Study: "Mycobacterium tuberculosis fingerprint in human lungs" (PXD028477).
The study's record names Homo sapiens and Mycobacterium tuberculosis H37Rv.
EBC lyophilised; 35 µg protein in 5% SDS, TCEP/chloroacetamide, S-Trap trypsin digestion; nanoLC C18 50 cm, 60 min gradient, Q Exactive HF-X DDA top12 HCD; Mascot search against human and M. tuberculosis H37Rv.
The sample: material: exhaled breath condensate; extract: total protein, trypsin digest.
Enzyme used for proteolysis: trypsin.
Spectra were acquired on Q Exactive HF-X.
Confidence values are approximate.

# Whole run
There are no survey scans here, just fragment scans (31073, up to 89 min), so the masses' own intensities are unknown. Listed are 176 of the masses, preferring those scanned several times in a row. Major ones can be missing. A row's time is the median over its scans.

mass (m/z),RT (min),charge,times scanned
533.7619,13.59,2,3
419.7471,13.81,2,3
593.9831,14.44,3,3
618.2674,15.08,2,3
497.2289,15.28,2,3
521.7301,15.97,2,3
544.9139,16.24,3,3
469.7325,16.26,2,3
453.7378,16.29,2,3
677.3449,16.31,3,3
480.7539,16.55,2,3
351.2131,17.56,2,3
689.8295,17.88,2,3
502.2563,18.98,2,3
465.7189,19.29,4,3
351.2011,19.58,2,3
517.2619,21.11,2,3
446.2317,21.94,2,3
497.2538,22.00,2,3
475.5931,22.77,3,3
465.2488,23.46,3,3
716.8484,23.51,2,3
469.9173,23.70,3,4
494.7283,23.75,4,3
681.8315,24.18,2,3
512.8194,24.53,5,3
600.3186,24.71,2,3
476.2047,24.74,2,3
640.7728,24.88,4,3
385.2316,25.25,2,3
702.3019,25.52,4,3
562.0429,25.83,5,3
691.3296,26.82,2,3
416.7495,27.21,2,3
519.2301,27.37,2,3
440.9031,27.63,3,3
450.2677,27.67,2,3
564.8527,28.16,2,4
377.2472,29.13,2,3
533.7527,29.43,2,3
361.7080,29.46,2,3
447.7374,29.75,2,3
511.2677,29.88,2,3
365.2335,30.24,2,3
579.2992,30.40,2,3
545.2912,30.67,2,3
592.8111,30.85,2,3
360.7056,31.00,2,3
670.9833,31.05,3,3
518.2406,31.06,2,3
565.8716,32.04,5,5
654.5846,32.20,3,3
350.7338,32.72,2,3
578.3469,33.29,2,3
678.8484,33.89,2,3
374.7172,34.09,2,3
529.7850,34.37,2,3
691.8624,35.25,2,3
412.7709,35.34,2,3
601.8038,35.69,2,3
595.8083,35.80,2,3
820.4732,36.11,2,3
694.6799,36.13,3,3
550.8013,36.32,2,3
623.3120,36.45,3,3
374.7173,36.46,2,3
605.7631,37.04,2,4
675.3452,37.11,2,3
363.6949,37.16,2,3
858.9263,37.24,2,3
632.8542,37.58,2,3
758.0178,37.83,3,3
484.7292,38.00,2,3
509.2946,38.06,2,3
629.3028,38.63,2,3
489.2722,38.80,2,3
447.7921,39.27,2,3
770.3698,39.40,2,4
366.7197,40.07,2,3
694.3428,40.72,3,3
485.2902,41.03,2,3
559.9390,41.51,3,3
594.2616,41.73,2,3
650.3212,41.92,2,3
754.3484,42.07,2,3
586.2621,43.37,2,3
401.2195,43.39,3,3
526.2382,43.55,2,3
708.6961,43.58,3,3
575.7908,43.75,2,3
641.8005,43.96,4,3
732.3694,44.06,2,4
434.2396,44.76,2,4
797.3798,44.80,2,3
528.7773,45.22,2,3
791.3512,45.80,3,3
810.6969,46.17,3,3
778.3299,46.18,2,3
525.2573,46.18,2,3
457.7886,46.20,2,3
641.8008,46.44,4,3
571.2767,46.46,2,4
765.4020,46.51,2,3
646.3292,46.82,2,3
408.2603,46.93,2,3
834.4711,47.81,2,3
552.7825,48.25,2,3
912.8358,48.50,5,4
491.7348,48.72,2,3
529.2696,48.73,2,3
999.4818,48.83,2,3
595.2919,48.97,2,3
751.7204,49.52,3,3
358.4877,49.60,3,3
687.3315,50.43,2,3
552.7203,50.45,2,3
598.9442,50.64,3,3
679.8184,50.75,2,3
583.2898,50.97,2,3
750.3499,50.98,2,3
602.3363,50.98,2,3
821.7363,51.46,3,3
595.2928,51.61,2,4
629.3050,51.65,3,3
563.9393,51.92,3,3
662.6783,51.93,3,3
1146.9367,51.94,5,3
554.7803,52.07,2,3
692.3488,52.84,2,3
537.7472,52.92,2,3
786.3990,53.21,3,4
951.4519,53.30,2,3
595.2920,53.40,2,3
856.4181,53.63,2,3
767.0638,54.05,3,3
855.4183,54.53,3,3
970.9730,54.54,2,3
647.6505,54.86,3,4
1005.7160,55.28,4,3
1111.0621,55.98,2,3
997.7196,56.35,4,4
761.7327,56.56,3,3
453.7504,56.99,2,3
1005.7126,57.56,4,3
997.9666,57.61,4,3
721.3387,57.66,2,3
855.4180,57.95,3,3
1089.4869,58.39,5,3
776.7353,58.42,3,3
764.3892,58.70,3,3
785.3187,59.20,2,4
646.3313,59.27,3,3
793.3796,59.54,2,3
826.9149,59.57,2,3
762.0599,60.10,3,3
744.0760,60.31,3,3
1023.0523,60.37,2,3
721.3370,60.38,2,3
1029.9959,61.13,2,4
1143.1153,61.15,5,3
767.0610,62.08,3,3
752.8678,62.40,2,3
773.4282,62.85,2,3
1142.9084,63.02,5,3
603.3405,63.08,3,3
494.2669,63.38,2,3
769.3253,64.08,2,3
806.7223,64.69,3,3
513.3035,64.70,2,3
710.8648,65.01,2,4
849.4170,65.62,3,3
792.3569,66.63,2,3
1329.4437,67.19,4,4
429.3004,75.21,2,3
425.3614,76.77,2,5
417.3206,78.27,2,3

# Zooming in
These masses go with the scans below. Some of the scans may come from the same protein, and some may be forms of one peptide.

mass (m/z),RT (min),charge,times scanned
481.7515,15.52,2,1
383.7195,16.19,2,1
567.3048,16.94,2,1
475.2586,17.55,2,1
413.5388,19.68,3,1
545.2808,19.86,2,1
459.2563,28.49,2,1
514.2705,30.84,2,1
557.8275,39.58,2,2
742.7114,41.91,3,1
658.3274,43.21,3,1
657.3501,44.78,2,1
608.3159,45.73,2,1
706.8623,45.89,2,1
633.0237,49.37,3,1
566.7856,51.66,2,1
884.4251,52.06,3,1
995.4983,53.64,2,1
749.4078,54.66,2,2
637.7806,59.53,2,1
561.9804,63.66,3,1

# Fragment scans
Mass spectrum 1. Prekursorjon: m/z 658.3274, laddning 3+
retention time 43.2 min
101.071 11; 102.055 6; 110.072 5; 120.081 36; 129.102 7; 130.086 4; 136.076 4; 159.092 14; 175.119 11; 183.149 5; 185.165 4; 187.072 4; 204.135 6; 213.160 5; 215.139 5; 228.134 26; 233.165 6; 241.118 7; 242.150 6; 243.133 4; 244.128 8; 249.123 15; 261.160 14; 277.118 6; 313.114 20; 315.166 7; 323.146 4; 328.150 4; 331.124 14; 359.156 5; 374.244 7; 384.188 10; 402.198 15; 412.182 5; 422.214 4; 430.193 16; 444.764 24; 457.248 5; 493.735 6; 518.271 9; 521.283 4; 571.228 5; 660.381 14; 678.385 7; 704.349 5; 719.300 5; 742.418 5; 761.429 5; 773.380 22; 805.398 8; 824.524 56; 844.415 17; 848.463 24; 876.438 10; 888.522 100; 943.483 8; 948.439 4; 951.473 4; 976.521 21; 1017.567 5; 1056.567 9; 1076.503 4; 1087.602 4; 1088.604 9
Possible peptides:
#1 FEGAGHVVATQATWWQGK (90%)
Source protein: Probable fatty acid synthase Fas (Fatty acid synthetase) (fas, P95029, Mycobacterium tuberculosis)
Fragment ions: 120.081 (F immonium), 249.123 (a2), 159.092 (W immonium), 101.071 (Q immonium), 876.438 (y7), 518.271 (y4), 805.398 (y6), 129.102 (y1-H2O), 315.166 (y3-NH3), 102.055 (E immonium), 277.118 (b2), 204.135 (y2), 704.349 (y5), 110.072 (H immonium), 130.086 (y1-NH3), 951.473 (b10-H2O)

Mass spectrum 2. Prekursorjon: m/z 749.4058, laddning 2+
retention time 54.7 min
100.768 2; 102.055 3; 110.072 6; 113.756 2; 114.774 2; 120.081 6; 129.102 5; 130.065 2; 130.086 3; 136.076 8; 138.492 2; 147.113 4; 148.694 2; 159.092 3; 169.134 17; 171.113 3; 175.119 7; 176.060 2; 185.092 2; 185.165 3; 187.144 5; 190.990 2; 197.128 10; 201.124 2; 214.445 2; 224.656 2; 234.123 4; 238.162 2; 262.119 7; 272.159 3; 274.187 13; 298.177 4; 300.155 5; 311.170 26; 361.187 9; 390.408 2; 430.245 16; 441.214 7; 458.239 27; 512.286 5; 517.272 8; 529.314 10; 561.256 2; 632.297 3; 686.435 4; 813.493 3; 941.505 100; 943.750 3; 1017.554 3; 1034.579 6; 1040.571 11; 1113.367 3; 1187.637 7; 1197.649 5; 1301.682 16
Possible peptides:
#1 PVNFVPVIDQDVR (99%)
Source protein: Probable fatty acid synthase Fas (Fatty acid synthetase) (fas, P95029, Mycobacterium tuberculosis)
Fragment ions: 941.505 (y8), 458.239 (b4), 311.170 (b3), 169.134 (a2), 430.245 (a4), 1301.682 (y11), 274.187 (y2), 1040.571 (y9), 197.128 (b2), 361.187 (VNF internal), 517.272 (y4), 262.119 (NF internal), 1187.637 (y10), 175.119 (y1), 441.214 (b4-NH3), 120.081 (F immonium), 234.123 (NF-CO internal), 632.297 (y5)

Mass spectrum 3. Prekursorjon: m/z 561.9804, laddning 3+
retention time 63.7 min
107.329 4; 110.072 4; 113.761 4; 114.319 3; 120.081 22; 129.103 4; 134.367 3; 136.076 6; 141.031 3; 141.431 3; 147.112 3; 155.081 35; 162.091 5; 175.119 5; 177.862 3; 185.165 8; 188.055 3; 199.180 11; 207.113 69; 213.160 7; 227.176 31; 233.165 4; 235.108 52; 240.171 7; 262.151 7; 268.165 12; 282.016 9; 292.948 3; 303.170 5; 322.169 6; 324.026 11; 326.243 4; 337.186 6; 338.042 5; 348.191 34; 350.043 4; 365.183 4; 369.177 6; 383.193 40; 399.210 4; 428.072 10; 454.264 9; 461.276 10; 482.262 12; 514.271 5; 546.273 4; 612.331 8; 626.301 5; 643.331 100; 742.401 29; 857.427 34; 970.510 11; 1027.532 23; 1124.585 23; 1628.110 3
Possible peptides:
#1 SFILVPGIDVPFHSR (99%)
Source protein: Probable fatty acid synthase Fas (Fatty acid synthetase) (fas, P95029, Mycobacterium tuberculosis)
Fragment ions: 643.331 (y5), 207.113 (a2), 235.108 (b2), 383.193 (PGID internal), 155.081 (PG internal), 348.191 (b3), 857.427 (y7), 227.176 (IL internal), 742.401 (y6), 1027.532 (y9), 1124.585 (y10), 120.081 (F immonium), 482.262 (PGIDV internal), 268.165 (PGI internal), 970.510 (y8), 199.180 (IL-CO internal), 461.276 (b4), 185.165 (LV-CO internal), 612.331 (y11(2+)), 262.151 (y2), 213.160 (LV internal), 322.169 (y5(2+)), 626.301 (y5-NH3), 514.271 (y9(2+)), 175.119 (y1), 110.072 (H immonium), 326.243 (ILV internal), 399.210 (y3), 546.273 (y4)

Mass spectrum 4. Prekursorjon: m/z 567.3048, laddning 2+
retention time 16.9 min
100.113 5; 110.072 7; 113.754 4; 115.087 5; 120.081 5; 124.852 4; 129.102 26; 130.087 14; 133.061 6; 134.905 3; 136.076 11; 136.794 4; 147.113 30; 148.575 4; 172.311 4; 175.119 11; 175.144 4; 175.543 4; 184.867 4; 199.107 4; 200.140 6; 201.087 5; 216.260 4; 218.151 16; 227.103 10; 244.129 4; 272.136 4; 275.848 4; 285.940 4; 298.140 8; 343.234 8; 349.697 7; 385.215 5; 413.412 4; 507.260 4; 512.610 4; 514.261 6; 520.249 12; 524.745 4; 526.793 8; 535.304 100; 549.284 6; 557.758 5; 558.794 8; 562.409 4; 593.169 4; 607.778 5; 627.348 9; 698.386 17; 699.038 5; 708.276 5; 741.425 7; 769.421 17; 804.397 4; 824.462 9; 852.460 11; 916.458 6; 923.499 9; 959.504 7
Possible peptides:
#1 RDEIIAAM[+15.9949]AK (99%)
Source protein: Probable fatty acid synthase Fas (Fatty acid synthetase) (fas, P95029, Mycobacterium tuberculosis)
Fragment ions: 535.304 (precursor-CH4SO(2+)), 147.113 (y1), 129.102 (y1-H2O), 698.386 (b6), 769.421 (b7), 218.151 (y2), 130.087 (y1-NH3), 852.460 (b8-CH4SO), 923.499 (b9-CH4SO), 627.348 (b5), 558.794 (precursor-NH3(2+)), 349.697 (b6(2+)), 741.425 (a7), 200.140 (y2-H2O), 514.261 (b4), 916.458 (b8), 385.215 (b7(2+)), 507.260 (y5), 272.136 (b2)

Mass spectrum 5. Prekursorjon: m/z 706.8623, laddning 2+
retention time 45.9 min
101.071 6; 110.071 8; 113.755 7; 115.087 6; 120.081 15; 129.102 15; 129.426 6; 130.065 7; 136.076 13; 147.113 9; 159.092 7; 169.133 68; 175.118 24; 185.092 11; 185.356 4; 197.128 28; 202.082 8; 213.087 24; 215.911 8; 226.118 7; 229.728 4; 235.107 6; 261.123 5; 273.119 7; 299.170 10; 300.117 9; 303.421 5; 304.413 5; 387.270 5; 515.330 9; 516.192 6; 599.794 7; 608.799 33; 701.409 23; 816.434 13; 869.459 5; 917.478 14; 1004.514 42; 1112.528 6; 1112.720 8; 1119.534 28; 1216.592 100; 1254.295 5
Possible peptides:
#1 PVPDSTDWQVIR (99%)
Source protein: Probable fatty acid synthase Fas (Fatty acid synthetase) (fas, P95029, Mycobacterium tuberculosis)
Fragment ions: 1216.592 (y10), 169.133 (a2), 1004.514 (y8), 608.799 (y10(2+)), 197.128 (b2), 1119.534 (y9), 213.087 (PD internal), 175.118 (y1), 701.409 (y5), 917.478 (y7), 816.434 (y6), 185.092 (PD-CO internal), 515.330 (y4), 300.117 (PDS internal), 599.794 (y10-H2O(2+)), 159.092 (W immonium), 101.071 (Q immonium), 516.192 (PDSTD internal), 387.270 (y3)

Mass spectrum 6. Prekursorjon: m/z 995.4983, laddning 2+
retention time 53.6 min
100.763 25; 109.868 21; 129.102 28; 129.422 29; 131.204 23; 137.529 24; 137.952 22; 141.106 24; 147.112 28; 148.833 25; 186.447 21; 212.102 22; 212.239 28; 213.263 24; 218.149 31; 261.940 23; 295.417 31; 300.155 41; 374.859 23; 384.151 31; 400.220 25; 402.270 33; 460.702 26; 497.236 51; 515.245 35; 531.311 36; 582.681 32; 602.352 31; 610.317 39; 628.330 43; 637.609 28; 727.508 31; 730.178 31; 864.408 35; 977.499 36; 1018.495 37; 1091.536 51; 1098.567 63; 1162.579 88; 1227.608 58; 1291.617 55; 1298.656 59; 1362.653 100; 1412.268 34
Possible peptides:
#1 ADLTGGLAEANLDM[+15.9949]AELAAK (99%)
Source protein: Probable fatty acid synthase Fas (Fatty acid synthetase) (fas, P95029, Mycobacterium tuberculosis)
Fragment ions: 1362.653 (y13), 1162.579 (y11), 1298.656 (y13-CH4SO), 1291.617 (y12), 497.236 (b6-H2O), 1091.536 (y10), 628.330 (b7), 300.155 (b3), 610.317 (b7-H2O), 531.311 (y5), 977.499 (y9), 864.408 (y8), 515.245 (b6), 402.270 (y4), 602.352 (y6), 218.149 (y2), 129.102 (y1-H2O), 147.112 (y1)

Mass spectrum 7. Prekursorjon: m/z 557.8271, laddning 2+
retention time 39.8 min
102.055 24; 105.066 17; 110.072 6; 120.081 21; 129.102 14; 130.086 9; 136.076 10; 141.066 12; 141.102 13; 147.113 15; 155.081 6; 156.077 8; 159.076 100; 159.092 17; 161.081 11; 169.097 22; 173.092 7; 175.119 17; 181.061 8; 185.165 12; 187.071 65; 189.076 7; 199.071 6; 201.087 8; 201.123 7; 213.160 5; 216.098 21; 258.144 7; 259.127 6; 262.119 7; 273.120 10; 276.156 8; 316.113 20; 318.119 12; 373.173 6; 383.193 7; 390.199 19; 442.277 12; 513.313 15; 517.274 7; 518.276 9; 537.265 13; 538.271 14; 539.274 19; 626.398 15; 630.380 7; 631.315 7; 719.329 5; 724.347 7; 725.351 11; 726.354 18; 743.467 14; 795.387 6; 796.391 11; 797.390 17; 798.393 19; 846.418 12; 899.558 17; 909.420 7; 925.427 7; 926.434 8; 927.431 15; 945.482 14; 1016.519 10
Possible peptides:
#1 SQGVLAVEALK (85%)
#2 another sequence or form (15%)
Source protein: Probable fatty acid synthase Fas (Fatty acid synthetase) (fas, P95029, Mycobacterium tuberculosis)
Fragment ions: 102.055 (E immonium), 216.098 (b2), 899.558 (y9), 147.113 (y1), 743.467 (y7), 129.102 (y1-H2O), 273.120 (b3), 130.086 (y1-NH3), 630.380 (y6), 199.071 (b2-NH3)

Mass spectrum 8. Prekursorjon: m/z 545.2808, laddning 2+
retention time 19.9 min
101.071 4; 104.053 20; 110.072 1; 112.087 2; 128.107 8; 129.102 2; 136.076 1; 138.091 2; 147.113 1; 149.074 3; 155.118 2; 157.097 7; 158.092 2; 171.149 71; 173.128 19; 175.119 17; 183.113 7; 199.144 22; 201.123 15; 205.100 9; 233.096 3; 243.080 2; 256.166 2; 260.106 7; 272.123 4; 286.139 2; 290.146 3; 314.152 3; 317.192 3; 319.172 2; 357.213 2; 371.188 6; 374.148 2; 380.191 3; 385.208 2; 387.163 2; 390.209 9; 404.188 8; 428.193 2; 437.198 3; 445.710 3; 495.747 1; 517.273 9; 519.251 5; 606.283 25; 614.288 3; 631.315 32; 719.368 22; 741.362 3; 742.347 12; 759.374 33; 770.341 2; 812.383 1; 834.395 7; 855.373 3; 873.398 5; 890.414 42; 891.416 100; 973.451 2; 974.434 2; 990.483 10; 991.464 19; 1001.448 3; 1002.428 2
Possible peptides:
#1 VVGDLSEAGSR (99%)
Source protein: Probable fatty acid synthase Fas (Fatty acid synthetase) (fas, P95029, Mycobacterium tuberculosis)
Fragment ions: 891.416 (y9), 171.149 (a2), 606.283 (y6), 199.144 (b2), 719.368 (y7), 173.128 (LS-CO internal), 175.119 (y1), 201.123 (LS internal), 990.483 (y10), 390.209 (y4), 157.097 (VG internal), 834.395 (y8), 183.113 (LS-H2O internal), 371.188 (b4), 873.398 (y9-H2O), 519.251 (y5), 272.123 (VGD internal), 319.172 (y3), 256.166 (b3), 286.139 (GDL internal), 385.208 (VGDL internal), 973.451 (y10-NH3), 158.092 (y1-NH3), 129.102 (VG-CO internal), 112.087 (R-NH3 immonium), 495.747 (y10(2+))

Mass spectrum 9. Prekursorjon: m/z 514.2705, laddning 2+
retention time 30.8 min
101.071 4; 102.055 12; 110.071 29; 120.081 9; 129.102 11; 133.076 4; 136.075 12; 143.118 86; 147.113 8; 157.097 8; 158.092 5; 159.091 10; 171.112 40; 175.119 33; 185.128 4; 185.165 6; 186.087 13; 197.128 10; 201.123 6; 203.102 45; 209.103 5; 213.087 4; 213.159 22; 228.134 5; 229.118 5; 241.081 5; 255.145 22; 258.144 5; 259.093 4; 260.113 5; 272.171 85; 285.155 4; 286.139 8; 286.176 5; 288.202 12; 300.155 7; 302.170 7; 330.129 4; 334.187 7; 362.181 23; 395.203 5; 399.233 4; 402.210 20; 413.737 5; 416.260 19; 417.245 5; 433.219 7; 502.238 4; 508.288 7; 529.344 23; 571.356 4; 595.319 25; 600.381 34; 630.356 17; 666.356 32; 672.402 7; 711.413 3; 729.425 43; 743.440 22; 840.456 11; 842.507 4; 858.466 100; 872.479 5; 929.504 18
Possible peptides:
#1 [-17.0265]-QIHASLYGR (99%)
Source protein: Probable fatty acid synthase Fas (Fatty acid synthetase) (fas, P95029, Mycobacterium tuberculosis)
Fragment ions: 175.119 (y1), 666.356 (y6), 110.071 (H immonium), 595.319 (y5), 362.181 (b3), 402.210 (y7(2+)), 136.075 (Y immonium), 197.128 (a2), 334.187 (a3), 433.219 (b4), 508.288 (y4), 158.092 (y1-NH3), 395.203 (y3), 101.071 (Q immonium), 502.238 (b5-H2O)

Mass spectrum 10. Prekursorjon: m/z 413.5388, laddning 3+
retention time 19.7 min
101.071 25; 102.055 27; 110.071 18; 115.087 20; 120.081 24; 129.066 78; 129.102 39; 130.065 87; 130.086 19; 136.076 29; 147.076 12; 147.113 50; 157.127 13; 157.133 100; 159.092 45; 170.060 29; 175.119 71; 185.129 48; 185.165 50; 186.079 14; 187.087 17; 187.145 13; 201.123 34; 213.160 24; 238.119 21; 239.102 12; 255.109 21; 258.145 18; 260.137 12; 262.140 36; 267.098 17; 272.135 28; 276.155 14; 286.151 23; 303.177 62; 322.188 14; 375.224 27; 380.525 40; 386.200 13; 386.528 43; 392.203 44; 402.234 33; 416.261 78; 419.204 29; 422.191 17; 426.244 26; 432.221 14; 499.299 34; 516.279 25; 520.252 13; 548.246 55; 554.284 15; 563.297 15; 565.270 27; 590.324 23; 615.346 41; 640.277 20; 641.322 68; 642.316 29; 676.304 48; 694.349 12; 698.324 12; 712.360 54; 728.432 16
Possible peptides:
#1 DRFEQM[+15.9949]LQR (90%)
Source protein: Probable fatty acid synthase Fas (Fatty acid synthetase) (fas, P95029, Mycobacterium tuberculosis)
Fragment ions: 416.261 (y3), 175.119 (y1), 303.177 (y2), 548.246 (b4), 676.304 (b5), 392.203 (precursor-CH4SO(3+)), 499.299 (y4-CH4SO), 419.204 (b3), 272.135 (b2), 102.055 (E immonium), 101.071 (Q immonium), 120.081 (F immonium), 286.151 (y2-NH3), 255.109 (b2-NH3), 563.297 (y4), 520.252 (a4)
Apparently also in the isolation window: VLVNPTGK/2 at m/z 414.25, with 147.113 (y1), 213.160 (b2), 402.234 (y4), 516.279 (y5), 615.346 (y6), 728.432 (y7)

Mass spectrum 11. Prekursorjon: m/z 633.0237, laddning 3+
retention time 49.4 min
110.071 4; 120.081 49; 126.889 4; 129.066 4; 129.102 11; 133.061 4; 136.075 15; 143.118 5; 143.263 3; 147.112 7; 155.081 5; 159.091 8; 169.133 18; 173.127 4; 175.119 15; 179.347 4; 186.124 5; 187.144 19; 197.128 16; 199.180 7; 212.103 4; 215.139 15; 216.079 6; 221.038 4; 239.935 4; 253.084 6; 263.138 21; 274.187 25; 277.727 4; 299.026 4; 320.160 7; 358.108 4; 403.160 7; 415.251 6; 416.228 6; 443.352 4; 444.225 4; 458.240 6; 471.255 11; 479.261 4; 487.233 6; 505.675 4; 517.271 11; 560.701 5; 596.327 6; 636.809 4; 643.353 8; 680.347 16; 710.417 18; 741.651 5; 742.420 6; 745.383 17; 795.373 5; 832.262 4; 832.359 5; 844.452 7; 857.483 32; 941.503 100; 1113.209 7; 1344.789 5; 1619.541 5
Relative to scan 2, this peptide measures about 399.25 Da heavier. The peaks in common include scan 2's y1, y2, y4 and y8. Moved by the same mass: scan 2's b3 to 710.417 (b7 here), b4 to 857.483 (b8 here).
Possible peptides:
#1 TLGKPVNFVPVIDQDVR (99%)
Source protein: Probable fatty acid synthase Fas (Fatty acid synthetase) (fas, P95029, Mycobacterium tuberculosis)
Fragment ions: 941.503 (y8), 120.081 (F immonium), 857.483 (b8), 274.187 (y2), 187.144 (a2), 710.417 (b7), 745.383 (y6), 197.128 (b2-H2O), 175.119 (y1), 215.139 (b2), 517.271 (y4), 471.255 (y8(2+)), 844.452 (y7), 458.240 (PVNF internal), 186.124 (GK internal)

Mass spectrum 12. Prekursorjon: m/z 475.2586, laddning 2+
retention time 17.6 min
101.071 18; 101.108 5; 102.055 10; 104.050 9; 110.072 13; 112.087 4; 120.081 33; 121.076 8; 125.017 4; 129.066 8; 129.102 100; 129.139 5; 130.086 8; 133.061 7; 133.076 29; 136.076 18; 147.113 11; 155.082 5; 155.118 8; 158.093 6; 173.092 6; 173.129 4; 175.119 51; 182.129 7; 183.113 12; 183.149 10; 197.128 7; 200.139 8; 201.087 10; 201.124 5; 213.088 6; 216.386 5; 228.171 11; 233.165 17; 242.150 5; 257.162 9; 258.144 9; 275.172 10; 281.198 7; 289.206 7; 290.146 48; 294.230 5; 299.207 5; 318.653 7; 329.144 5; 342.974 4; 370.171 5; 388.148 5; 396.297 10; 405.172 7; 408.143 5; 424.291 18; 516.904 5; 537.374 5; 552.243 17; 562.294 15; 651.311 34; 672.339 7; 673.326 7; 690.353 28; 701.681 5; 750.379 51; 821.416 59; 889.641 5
Possible peptides:
#1 KAVVFDDR (99%)
Source protein: Probable fatty acid synthase Fas (Fatty acid synthetase) (fas, P95029, Mycobacterium tuberculosis)
Fragment ions: 821.416 (y7), 750.379 (y6), 175.119 (y1), 290.146 (y2), 651.311 (y5), 120.081 (F immonium), 552.243 (y4), 183.113 (b2-NH3), 200.139 (b2), 182.129 (b2-H2O), 281.198 (b3-H2O), 405.172 (y3), 158.093 (y1-NH3), 299.207 (b3), 388.148 (y3-NH3), 101.108 (a1), 112.087 (R-NH3 immonium)

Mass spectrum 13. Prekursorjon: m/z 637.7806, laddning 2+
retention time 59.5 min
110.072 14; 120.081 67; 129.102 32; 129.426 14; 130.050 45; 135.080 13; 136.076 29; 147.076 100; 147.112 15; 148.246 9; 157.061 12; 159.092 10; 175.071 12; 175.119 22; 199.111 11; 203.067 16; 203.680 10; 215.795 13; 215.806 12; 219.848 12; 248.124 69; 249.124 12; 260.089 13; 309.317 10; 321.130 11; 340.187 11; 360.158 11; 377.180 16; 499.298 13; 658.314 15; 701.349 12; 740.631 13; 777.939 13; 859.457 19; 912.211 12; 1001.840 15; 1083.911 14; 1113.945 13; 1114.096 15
Possible peptides: unidentified

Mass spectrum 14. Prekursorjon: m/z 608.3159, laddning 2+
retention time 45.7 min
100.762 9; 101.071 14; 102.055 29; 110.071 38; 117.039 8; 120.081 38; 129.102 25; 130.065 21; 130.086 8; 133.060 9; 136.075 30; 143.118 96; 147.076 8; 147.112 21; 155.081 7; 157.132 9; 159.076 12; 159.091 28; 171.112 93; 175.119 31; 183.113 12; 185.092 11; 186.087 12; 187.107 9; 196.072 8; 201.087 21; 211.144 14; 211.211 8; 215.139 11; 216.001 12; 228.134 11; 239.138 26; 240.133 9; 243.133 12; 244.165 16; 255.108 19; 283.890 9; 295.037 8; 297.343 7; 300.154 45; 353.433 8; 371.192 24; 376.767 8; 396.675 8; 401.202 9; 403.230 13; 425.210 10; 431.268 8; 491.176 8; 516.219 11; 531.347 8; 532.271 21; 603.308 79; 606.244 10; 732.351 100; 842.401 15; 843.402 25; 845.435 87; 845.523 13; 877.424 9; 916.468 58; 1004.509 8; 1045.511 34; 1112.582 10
Possible peptides:
#1 GLEALEAEVER (99%)
Source protein: Probable fatty acid synthase Fas (Fatty acid synthetase) (fas, P95029, Mycobacterium tuberculosis)
Fragment ions: 732.351 (y6), 143.118 (a2), 171.112 (b2), 845.435 (y7), 603.308 (y5), 916.468 (y8), 300.154 (b3), 1045.511 (y9), 175.119 (y1), 102.055 (E immonium), 371.192 (b4), 201.087 (EA internal), 532.271 (y4), 403.230 (y3), 243.133 (LE internal), 215.139 (LE-CO internal)

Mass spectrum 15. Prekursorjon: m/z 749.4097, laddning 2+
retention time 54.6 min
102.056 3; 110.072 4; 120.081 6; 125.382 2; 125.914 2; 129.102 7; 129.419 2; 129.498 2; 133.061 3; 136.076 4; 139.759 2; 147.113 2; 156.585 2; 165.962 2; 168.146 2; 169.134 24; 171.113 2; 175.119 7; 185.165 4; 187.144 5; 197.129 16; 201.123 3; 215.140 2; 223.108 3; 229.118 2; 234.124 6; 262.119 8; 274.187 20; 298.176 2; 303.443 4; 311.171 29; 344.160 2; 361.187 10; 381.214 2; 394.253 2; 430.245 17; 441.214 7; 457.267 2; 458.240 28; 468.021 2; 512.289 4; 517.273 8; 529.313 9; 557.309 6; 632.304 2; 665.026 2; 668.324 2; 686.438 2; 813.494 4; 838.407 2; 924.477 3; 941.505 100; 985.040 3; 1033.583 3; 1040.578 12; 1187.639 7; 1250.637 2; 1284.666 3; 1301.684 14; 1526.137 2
Same precursor as scan 2 and at about the same time. Shared peaks include scan 2's y1, y2, y4, y5, y8, y9, y10 and y11.
Possible peptides:
#1 PVNFVPVIDQDVR (99%)
Source protein: Probable fatty acid synthase Fas (Fatty acid synthetase) (fas, P95029, Mycobacterium tuberculosis)
Fragment ions: 941.505 (y8), 311.171 (b3), 458.240 (b4), 169.134 (a2), 274.187 (y2), 430.245 (a4), 197.129 (b2), 1301.684 (y11), 1040.578 (y9), 361.187 (VNF internal), 529.313 (a5), 517.273 (y4), 262.119 (NF internal), 441.214 (b4-NH3), 175.119 (y1), 1187.639 (y10), 234.124 (NF-CO internal), 120.081 (F immonium), 557.309 (b5), 1284.666 (y11-NH3), 201.123 (ID-CO internal), 924.477 (y8-NH3), 668.324 (PVIDQD internal), 229.118 (ID internal), 632.304 (y5)

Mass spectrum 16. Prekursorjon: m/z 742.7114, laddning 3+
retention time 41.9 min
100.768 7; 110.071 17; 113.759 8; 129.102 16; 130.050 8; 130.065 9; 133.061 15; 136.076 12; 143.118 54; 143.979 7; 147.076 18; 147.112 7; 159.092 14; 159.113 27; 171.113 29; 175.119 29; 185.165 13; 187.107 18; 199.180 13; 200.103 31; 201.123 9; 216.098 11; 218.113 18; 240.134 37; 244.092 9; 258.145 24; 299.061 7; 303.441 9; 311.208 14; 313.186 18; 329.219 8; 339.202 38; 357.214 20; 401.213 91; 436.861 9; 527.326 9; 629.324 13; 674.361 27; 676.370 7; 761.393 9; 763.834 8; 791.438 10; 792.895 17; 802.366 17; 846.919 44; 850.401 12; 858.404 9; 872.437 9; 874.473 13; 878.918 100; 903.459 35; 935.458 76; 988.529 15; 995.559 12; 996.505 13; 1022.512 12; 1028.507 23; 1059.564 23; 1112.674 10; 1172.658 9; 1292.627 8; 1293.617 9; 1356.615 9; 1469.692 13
Possible peptides:
#1 GISVLGDRPPM[+15.9949]VSVTNADPER (90%)
Source protein: Probable fatty acid synthase Fas (Fatty acid synthetase) (fas, P95029, Mycobacterium tuberculosis)
Fragment ions: 878.918 (y16(2+)), 401.213 (y3), 935.458 (y17(2+)), 143.118 (a2), 846.919 (y16-CH4SO(2+)), 339.202 (b4-H2O), 240.134 (b3-H2O), 903.459 (y17-CH4SO(2+)), 171.113 (b2), 175.119 (y1), 159.113 (SV-CO internal), 258.145 (b3), 1028.507 (y19(2+)), 357.214 (b4), 187.107 (SV internal), 802.366 (y7), 792.895 (y14(2+)), 996.505 (y19-CH4SO(2+)), 850.401 (y15(2+)), 216.098 (TN internal), 527.326 (b6), 201.123 (IS internal), 329.219 (a4)

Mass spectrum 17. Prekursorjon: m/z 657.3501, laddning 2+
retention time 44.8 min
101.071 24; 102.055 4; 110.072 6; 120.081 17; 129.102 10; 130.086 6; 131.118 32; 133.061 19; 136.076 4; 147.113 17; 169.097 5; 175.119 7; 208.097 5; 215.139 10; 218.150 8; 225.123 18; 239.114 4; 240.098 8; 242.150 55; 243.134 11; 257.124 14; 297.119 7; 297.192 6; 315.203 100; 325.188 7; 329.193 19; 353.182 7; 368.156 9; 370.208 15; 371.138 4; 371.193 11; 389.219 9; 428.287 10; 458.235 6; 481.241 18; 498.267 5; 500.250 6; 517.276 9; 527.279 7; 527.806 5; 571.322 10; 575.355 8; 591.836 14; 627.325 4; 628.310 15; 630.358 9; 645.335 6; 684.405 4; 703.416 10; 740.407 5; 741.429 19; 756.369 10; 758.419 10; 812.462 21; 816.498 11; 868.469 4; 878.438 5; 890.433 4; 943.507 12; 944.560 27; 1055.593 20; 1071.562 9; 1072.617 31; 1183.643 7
Possible peptides:
#1 IEQMAGLLEPGR (99%)
Source protein: Probable fatty acid synthase Fas (Fatty acid synthetase) (fas, P95029, Mycobacterium tuberculosis)
Fragment ions: 101.071 (Q immonium), 812.462 (y8), 329.193 (y3), 741.429 (y7), 225.123 (b2-H2O), 943.507 (y9), 371.193 (b3), 243.134 (b2), 215.139 (a2), 571.322 (y5), 1071.562 (y10), 353.182 (b3-H2O), 175.119 (y1), 527.279 (y10-H2O(2+)), 458.235 (y4), 102.055 (E immonium), 684.405 (y6)
Apparently also in the isolation window: IQQGALQFIPAK/2 at m/z 657.38, with 147.113 (y1), 218.150 (y2), 242.150 (b2), 315.203 (y3), 370.208 (b3), 428.287 (y4), 498.267 (b5), 575.355 (y5), 703.416 (y6), 816.498 (y7), 944.560 (y9), 1072.617 (y10)

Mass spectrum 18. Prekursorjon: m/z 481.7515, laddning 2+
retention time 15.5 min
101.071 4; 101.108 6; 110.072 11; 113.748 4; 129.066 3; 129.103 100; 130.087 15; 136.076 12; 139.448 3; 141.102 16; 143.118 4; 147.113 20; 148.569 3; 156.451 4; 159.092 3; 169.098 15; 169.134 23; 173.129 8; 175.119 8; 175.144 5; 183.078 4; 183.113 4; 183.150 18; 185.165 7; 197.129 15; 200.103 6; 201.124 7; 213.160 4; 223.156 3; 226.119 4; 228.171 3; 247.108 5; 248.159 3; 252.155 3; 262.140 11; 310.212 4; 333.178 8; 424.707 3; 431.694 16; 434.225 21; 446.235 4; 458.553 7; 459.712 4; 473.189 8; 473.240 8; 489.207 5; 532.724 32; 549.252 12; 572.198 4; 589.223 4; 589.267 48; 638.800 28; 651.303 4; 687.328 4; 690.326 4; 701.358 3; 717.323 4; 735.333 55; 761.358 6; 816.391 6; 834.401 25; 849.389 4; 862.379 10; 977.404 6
Possible peptides:
#1 KVWDTADK (99%)
Source protein: Probable fatty acid synthase Fas (Fatty acid synthetase) (fas, P95029, Mycobacterium tuberculosis)
Fragment ions: 129.103 (y1-H2O), 735.333 (y6), 834.401 (y7), 434.225 (y4), 147.113 (y1), 130.087 (y1-NH3), 549.252 (y5), 262.140 (y2), 473.240 (precursor-NH3(2+)), 333.178 (y3), 816.391 (b7), 101.108 (a1), 717.323 (y6-H2O), 701.358 (b6), 159.092 (W immonium), 228.171 (b2)

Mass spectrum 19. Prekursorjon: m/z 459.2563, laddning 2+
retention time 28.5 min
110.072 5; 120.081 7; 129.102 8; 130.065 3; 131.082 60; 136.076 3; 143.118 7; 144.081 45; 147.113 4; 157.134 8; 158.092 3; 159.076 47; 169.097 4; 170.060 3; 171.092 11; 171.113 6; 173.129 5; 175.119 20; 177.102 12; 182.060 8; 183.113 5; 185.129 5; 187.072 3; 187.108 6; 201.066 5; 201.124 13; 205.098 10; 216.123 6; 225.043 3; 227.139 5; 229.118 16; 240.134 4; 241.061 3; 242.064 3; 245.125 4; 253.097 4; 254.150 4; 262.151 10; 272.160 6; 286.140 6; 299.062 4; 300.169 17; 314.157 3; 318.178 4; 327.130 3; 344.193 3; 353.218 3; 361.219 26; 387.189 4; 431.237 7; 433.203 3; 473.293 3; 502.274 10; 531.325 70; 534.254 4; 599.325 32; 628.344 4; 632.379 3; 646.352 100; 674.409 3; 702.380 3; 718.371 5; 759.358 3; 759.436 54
Possible peptides:
#1 SALDAVVSR (99%)
Source protein: Probable fatty acid synthase Fas (Fatty acid synthetase) (fas, P95029, Mycobacterium tuberculosis)
Fragment ions: 646.352 (y6), 531.325 (y5), 131.082 (a2), 759.436 (y7), 159.076 (b2), 361.219 (y3), 175.119 (y1), 229.118 (LD internal), 201.124 (LD-CO internal), 262.151 (y2), 157.134 (AL-CO internal), 143.118 (AV-CO internal), 272.160 (b3), 286.140 (DAV internal), 187.108 (VS internal), 171.113 (AV internal), 185.129 (AL internal), 245.125 (y2-NH3), 387.189 (b4), 628.344 (y6-H2O), 169.097 (VS-H2O internal), 254.150 (b3-H2O), 187.072 (DA internal), 158.092 (y1-NH3), 344.193 (y3-NH3)

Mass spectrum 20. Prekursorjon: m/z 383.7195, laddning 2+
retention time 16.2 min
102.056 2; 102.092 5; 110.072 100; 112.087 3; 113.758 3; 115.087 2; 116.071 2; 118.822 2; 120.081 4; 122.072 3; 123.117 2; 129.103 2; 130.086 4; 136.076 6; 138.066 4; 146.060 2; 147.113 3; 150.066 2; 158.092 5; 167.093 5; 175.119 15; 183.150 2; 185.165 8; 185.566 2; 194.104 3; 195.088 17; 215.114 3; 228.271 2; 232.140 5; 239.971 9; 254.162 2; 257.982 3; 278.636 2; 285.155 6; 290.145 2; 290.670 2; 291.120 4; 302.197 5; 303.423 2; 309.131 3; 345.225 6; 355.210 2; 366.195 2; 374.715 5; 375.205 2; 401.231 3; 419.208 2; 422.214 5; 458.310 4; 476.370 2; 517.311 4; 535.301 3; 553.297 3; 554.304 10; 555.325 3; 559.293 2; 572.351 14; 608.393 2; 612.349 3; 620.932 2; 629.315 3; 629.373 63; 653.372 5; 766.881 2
Possible peptides:
#1 HGNLLGR (99%)
Source protein: Probable fatty acid synthase Fas (Fatty acid synthetase) (fas, P95029, Mycobacterium tuberculosis)
Fragment ions: 110.072 (H immonium), 629.373 (y6), 195.088 (b2), 175.119 (y1), 572.351 (y5), 285.155 (GNL internal), 345.225 (y3), 374.715 (precursor-H2O(2+)), 422.214 (b4), 158.092 (y1-NH3), 232.140 (y2), 167.093 (a2), 291.120 (b3-H2O), 458.310 (y4), 535.301 (b5), 309.131 (b3), 555.325 (y5-NH3), 612.349 (y6-NH3), 112.087 (R-NH3 immonium), 215.114 (y2-NH3), 375.205 (precursor-NH3(2+))

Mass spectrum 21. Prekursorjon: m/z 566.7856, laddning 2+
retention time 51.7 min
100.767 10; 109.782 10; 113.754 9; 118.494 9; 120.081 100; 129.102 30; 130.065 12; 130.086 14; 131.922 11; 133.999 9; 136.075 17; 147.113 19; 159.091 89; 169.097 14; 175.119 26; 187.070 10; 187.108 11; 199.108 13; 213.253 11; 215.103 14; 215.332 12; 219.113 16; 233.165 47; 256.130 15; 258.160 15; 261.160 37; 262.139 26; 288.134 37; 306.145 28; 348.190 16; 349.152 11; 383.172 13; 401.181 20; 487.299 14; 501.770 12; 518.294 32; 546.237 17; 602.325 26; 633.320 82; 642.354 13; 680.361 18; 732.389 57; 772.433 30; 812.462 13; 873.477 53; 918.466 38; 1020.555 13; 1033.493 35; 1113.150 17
Possible peptides:
#1 VDWVDEITR (99%)
Source protein: Probable fatty acid synthase Fas (Fatty acid synthetase) (fas, P95029, Mycobacterium tuberculosis)
Fragment ions: 159.091 (W immonium), 633.320 (y5), 732.389 (y6), 918.466 (y7), 1033.493 (y8), 518.294 (y4), 175.119 (y1), 401.181 (b3), 215.103 (b2), 383.172 (b3-H2O), 187.108 (a2)
Apparently also in the isolation window: LFTGIDALAGR/2 at m/z 567.32, with 261.160 (b2), 487.299 (y5), 602.325 (y6), 772.433 (y8), 873.477 (y9)

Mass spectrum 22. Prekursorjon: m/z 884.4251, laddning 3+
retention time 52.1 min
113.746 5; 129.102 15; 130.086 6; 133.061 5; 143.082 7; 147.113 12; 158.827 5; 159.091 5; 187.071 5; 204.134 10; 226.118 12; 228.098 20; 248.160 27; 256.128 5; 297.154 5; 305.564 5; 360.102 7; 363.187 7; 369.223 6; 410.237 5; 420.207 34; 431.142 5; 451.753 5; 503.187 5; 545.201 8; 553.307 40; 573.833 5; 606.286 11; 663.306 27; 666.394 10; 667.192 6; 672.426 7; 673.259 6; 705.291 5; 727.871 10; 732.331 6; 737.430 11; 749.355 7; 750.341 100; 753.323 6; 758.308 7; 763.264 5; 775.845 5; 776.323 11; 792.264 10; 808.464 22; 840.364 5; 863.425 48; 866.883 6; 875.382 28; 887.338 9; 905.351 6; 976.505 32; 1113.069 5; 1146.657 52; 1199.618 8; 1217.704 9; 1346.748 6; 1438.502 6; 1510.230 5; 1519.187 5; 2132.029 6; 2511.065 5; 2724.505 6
Possible peptides:
#1 EQM[+15.9949]SAAAAVDEDAEAPGAIAALPSPPR (90%)
Source protein: Probable fatty acid synthase Fas (Fatty acid synthetase) (fas, P95029, Mycobacterium tuberculosis)
Fragment ions: 1146.657 (y12), 553.307 (y5), 875.382 (b9), 808.464 (y8), 226.118 (APG internal), 776.323 (b8), 737.430 (y7), 666.394 (y6), 1217.704 (y13), 545.201 (b5-H2O), 360.102 (DED internal), 758.308 (b8-H2O), 369.223 (y3), 1346.748 (y14), 297.154 (APGA internal), 431.142 (DEDA internal), 410.237 (PGAIA internal), 573.833 (y12(2+)), 705.291 (b7)

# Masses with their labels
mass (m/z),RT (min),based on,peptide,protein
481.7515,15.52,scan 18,KVWDTADK,fas
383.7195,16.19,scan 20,HGNLLGR,fas
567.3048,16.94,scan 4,RDEIIAAM[+15.9949]AK,fas
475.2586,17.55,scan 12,KAVVFDDR,fas
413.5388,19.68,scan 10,DRFEQM[+15.9949]LQR,fas
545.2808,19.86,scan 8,VVGDLSEAGSR,fas
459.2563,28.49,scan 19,SALDAVVSR,fas
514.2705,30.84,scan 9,[-17.0265]-QIHASLYGR,fas
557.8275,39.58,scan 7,SQGVLAVEALK,fas
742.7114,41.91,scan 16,GISVLGDRPPM[+15.9949]VSVTNADPER,fas
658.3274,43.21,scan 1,FEGAGHVVATQATWWQGK,fas
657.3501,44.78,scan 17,IEQMAGLLEPGR,fas
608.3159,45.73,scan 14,GLEALEAEVER,fas
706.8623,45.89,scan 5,PVPDSTDWQVIR,fas
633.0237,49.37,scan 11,TLGKPVNFVPVIDQDVR,fas
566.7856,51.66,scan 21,VDWVDEITR,fas
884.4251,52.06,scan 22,EQM[+15.9949]SAAAAVDEDAEAPGAIAALPSPPR,fas
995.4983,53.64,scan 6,ADLTGGLAEANLDM[+15.9949]AELAAK,fas
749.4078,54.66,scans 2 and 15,PVNFVPVIDQDVR,fas
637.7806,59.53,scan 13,no label,-
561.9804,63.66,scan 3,SFILVPGIDVPFHSR,fas

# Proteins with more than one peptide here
- Scans 1, 2, 3, 4, 5, 6, 7, 8, 9, 10, 11, 12, 14, 15, 16, 17, 18, 19, 20, 21 and 22: 20 peptides of Probable fatty acid synthase Fas (Fatty acid synthetase) (fas, P95029, Mycobacterium tuberculosis). These scans cover residues 149-159, 187-207, 324-332, 462-473, 713-722, 771-779, 838-854, 1359-1366, 1534-1544, 1554-1568, 2032-2039, 2069-2086, 2093-2101, 2225-2235, 2291-2299, 2372-2391, 2394-2420, 2572-2583 and 2677-2683 of its 3069 residues.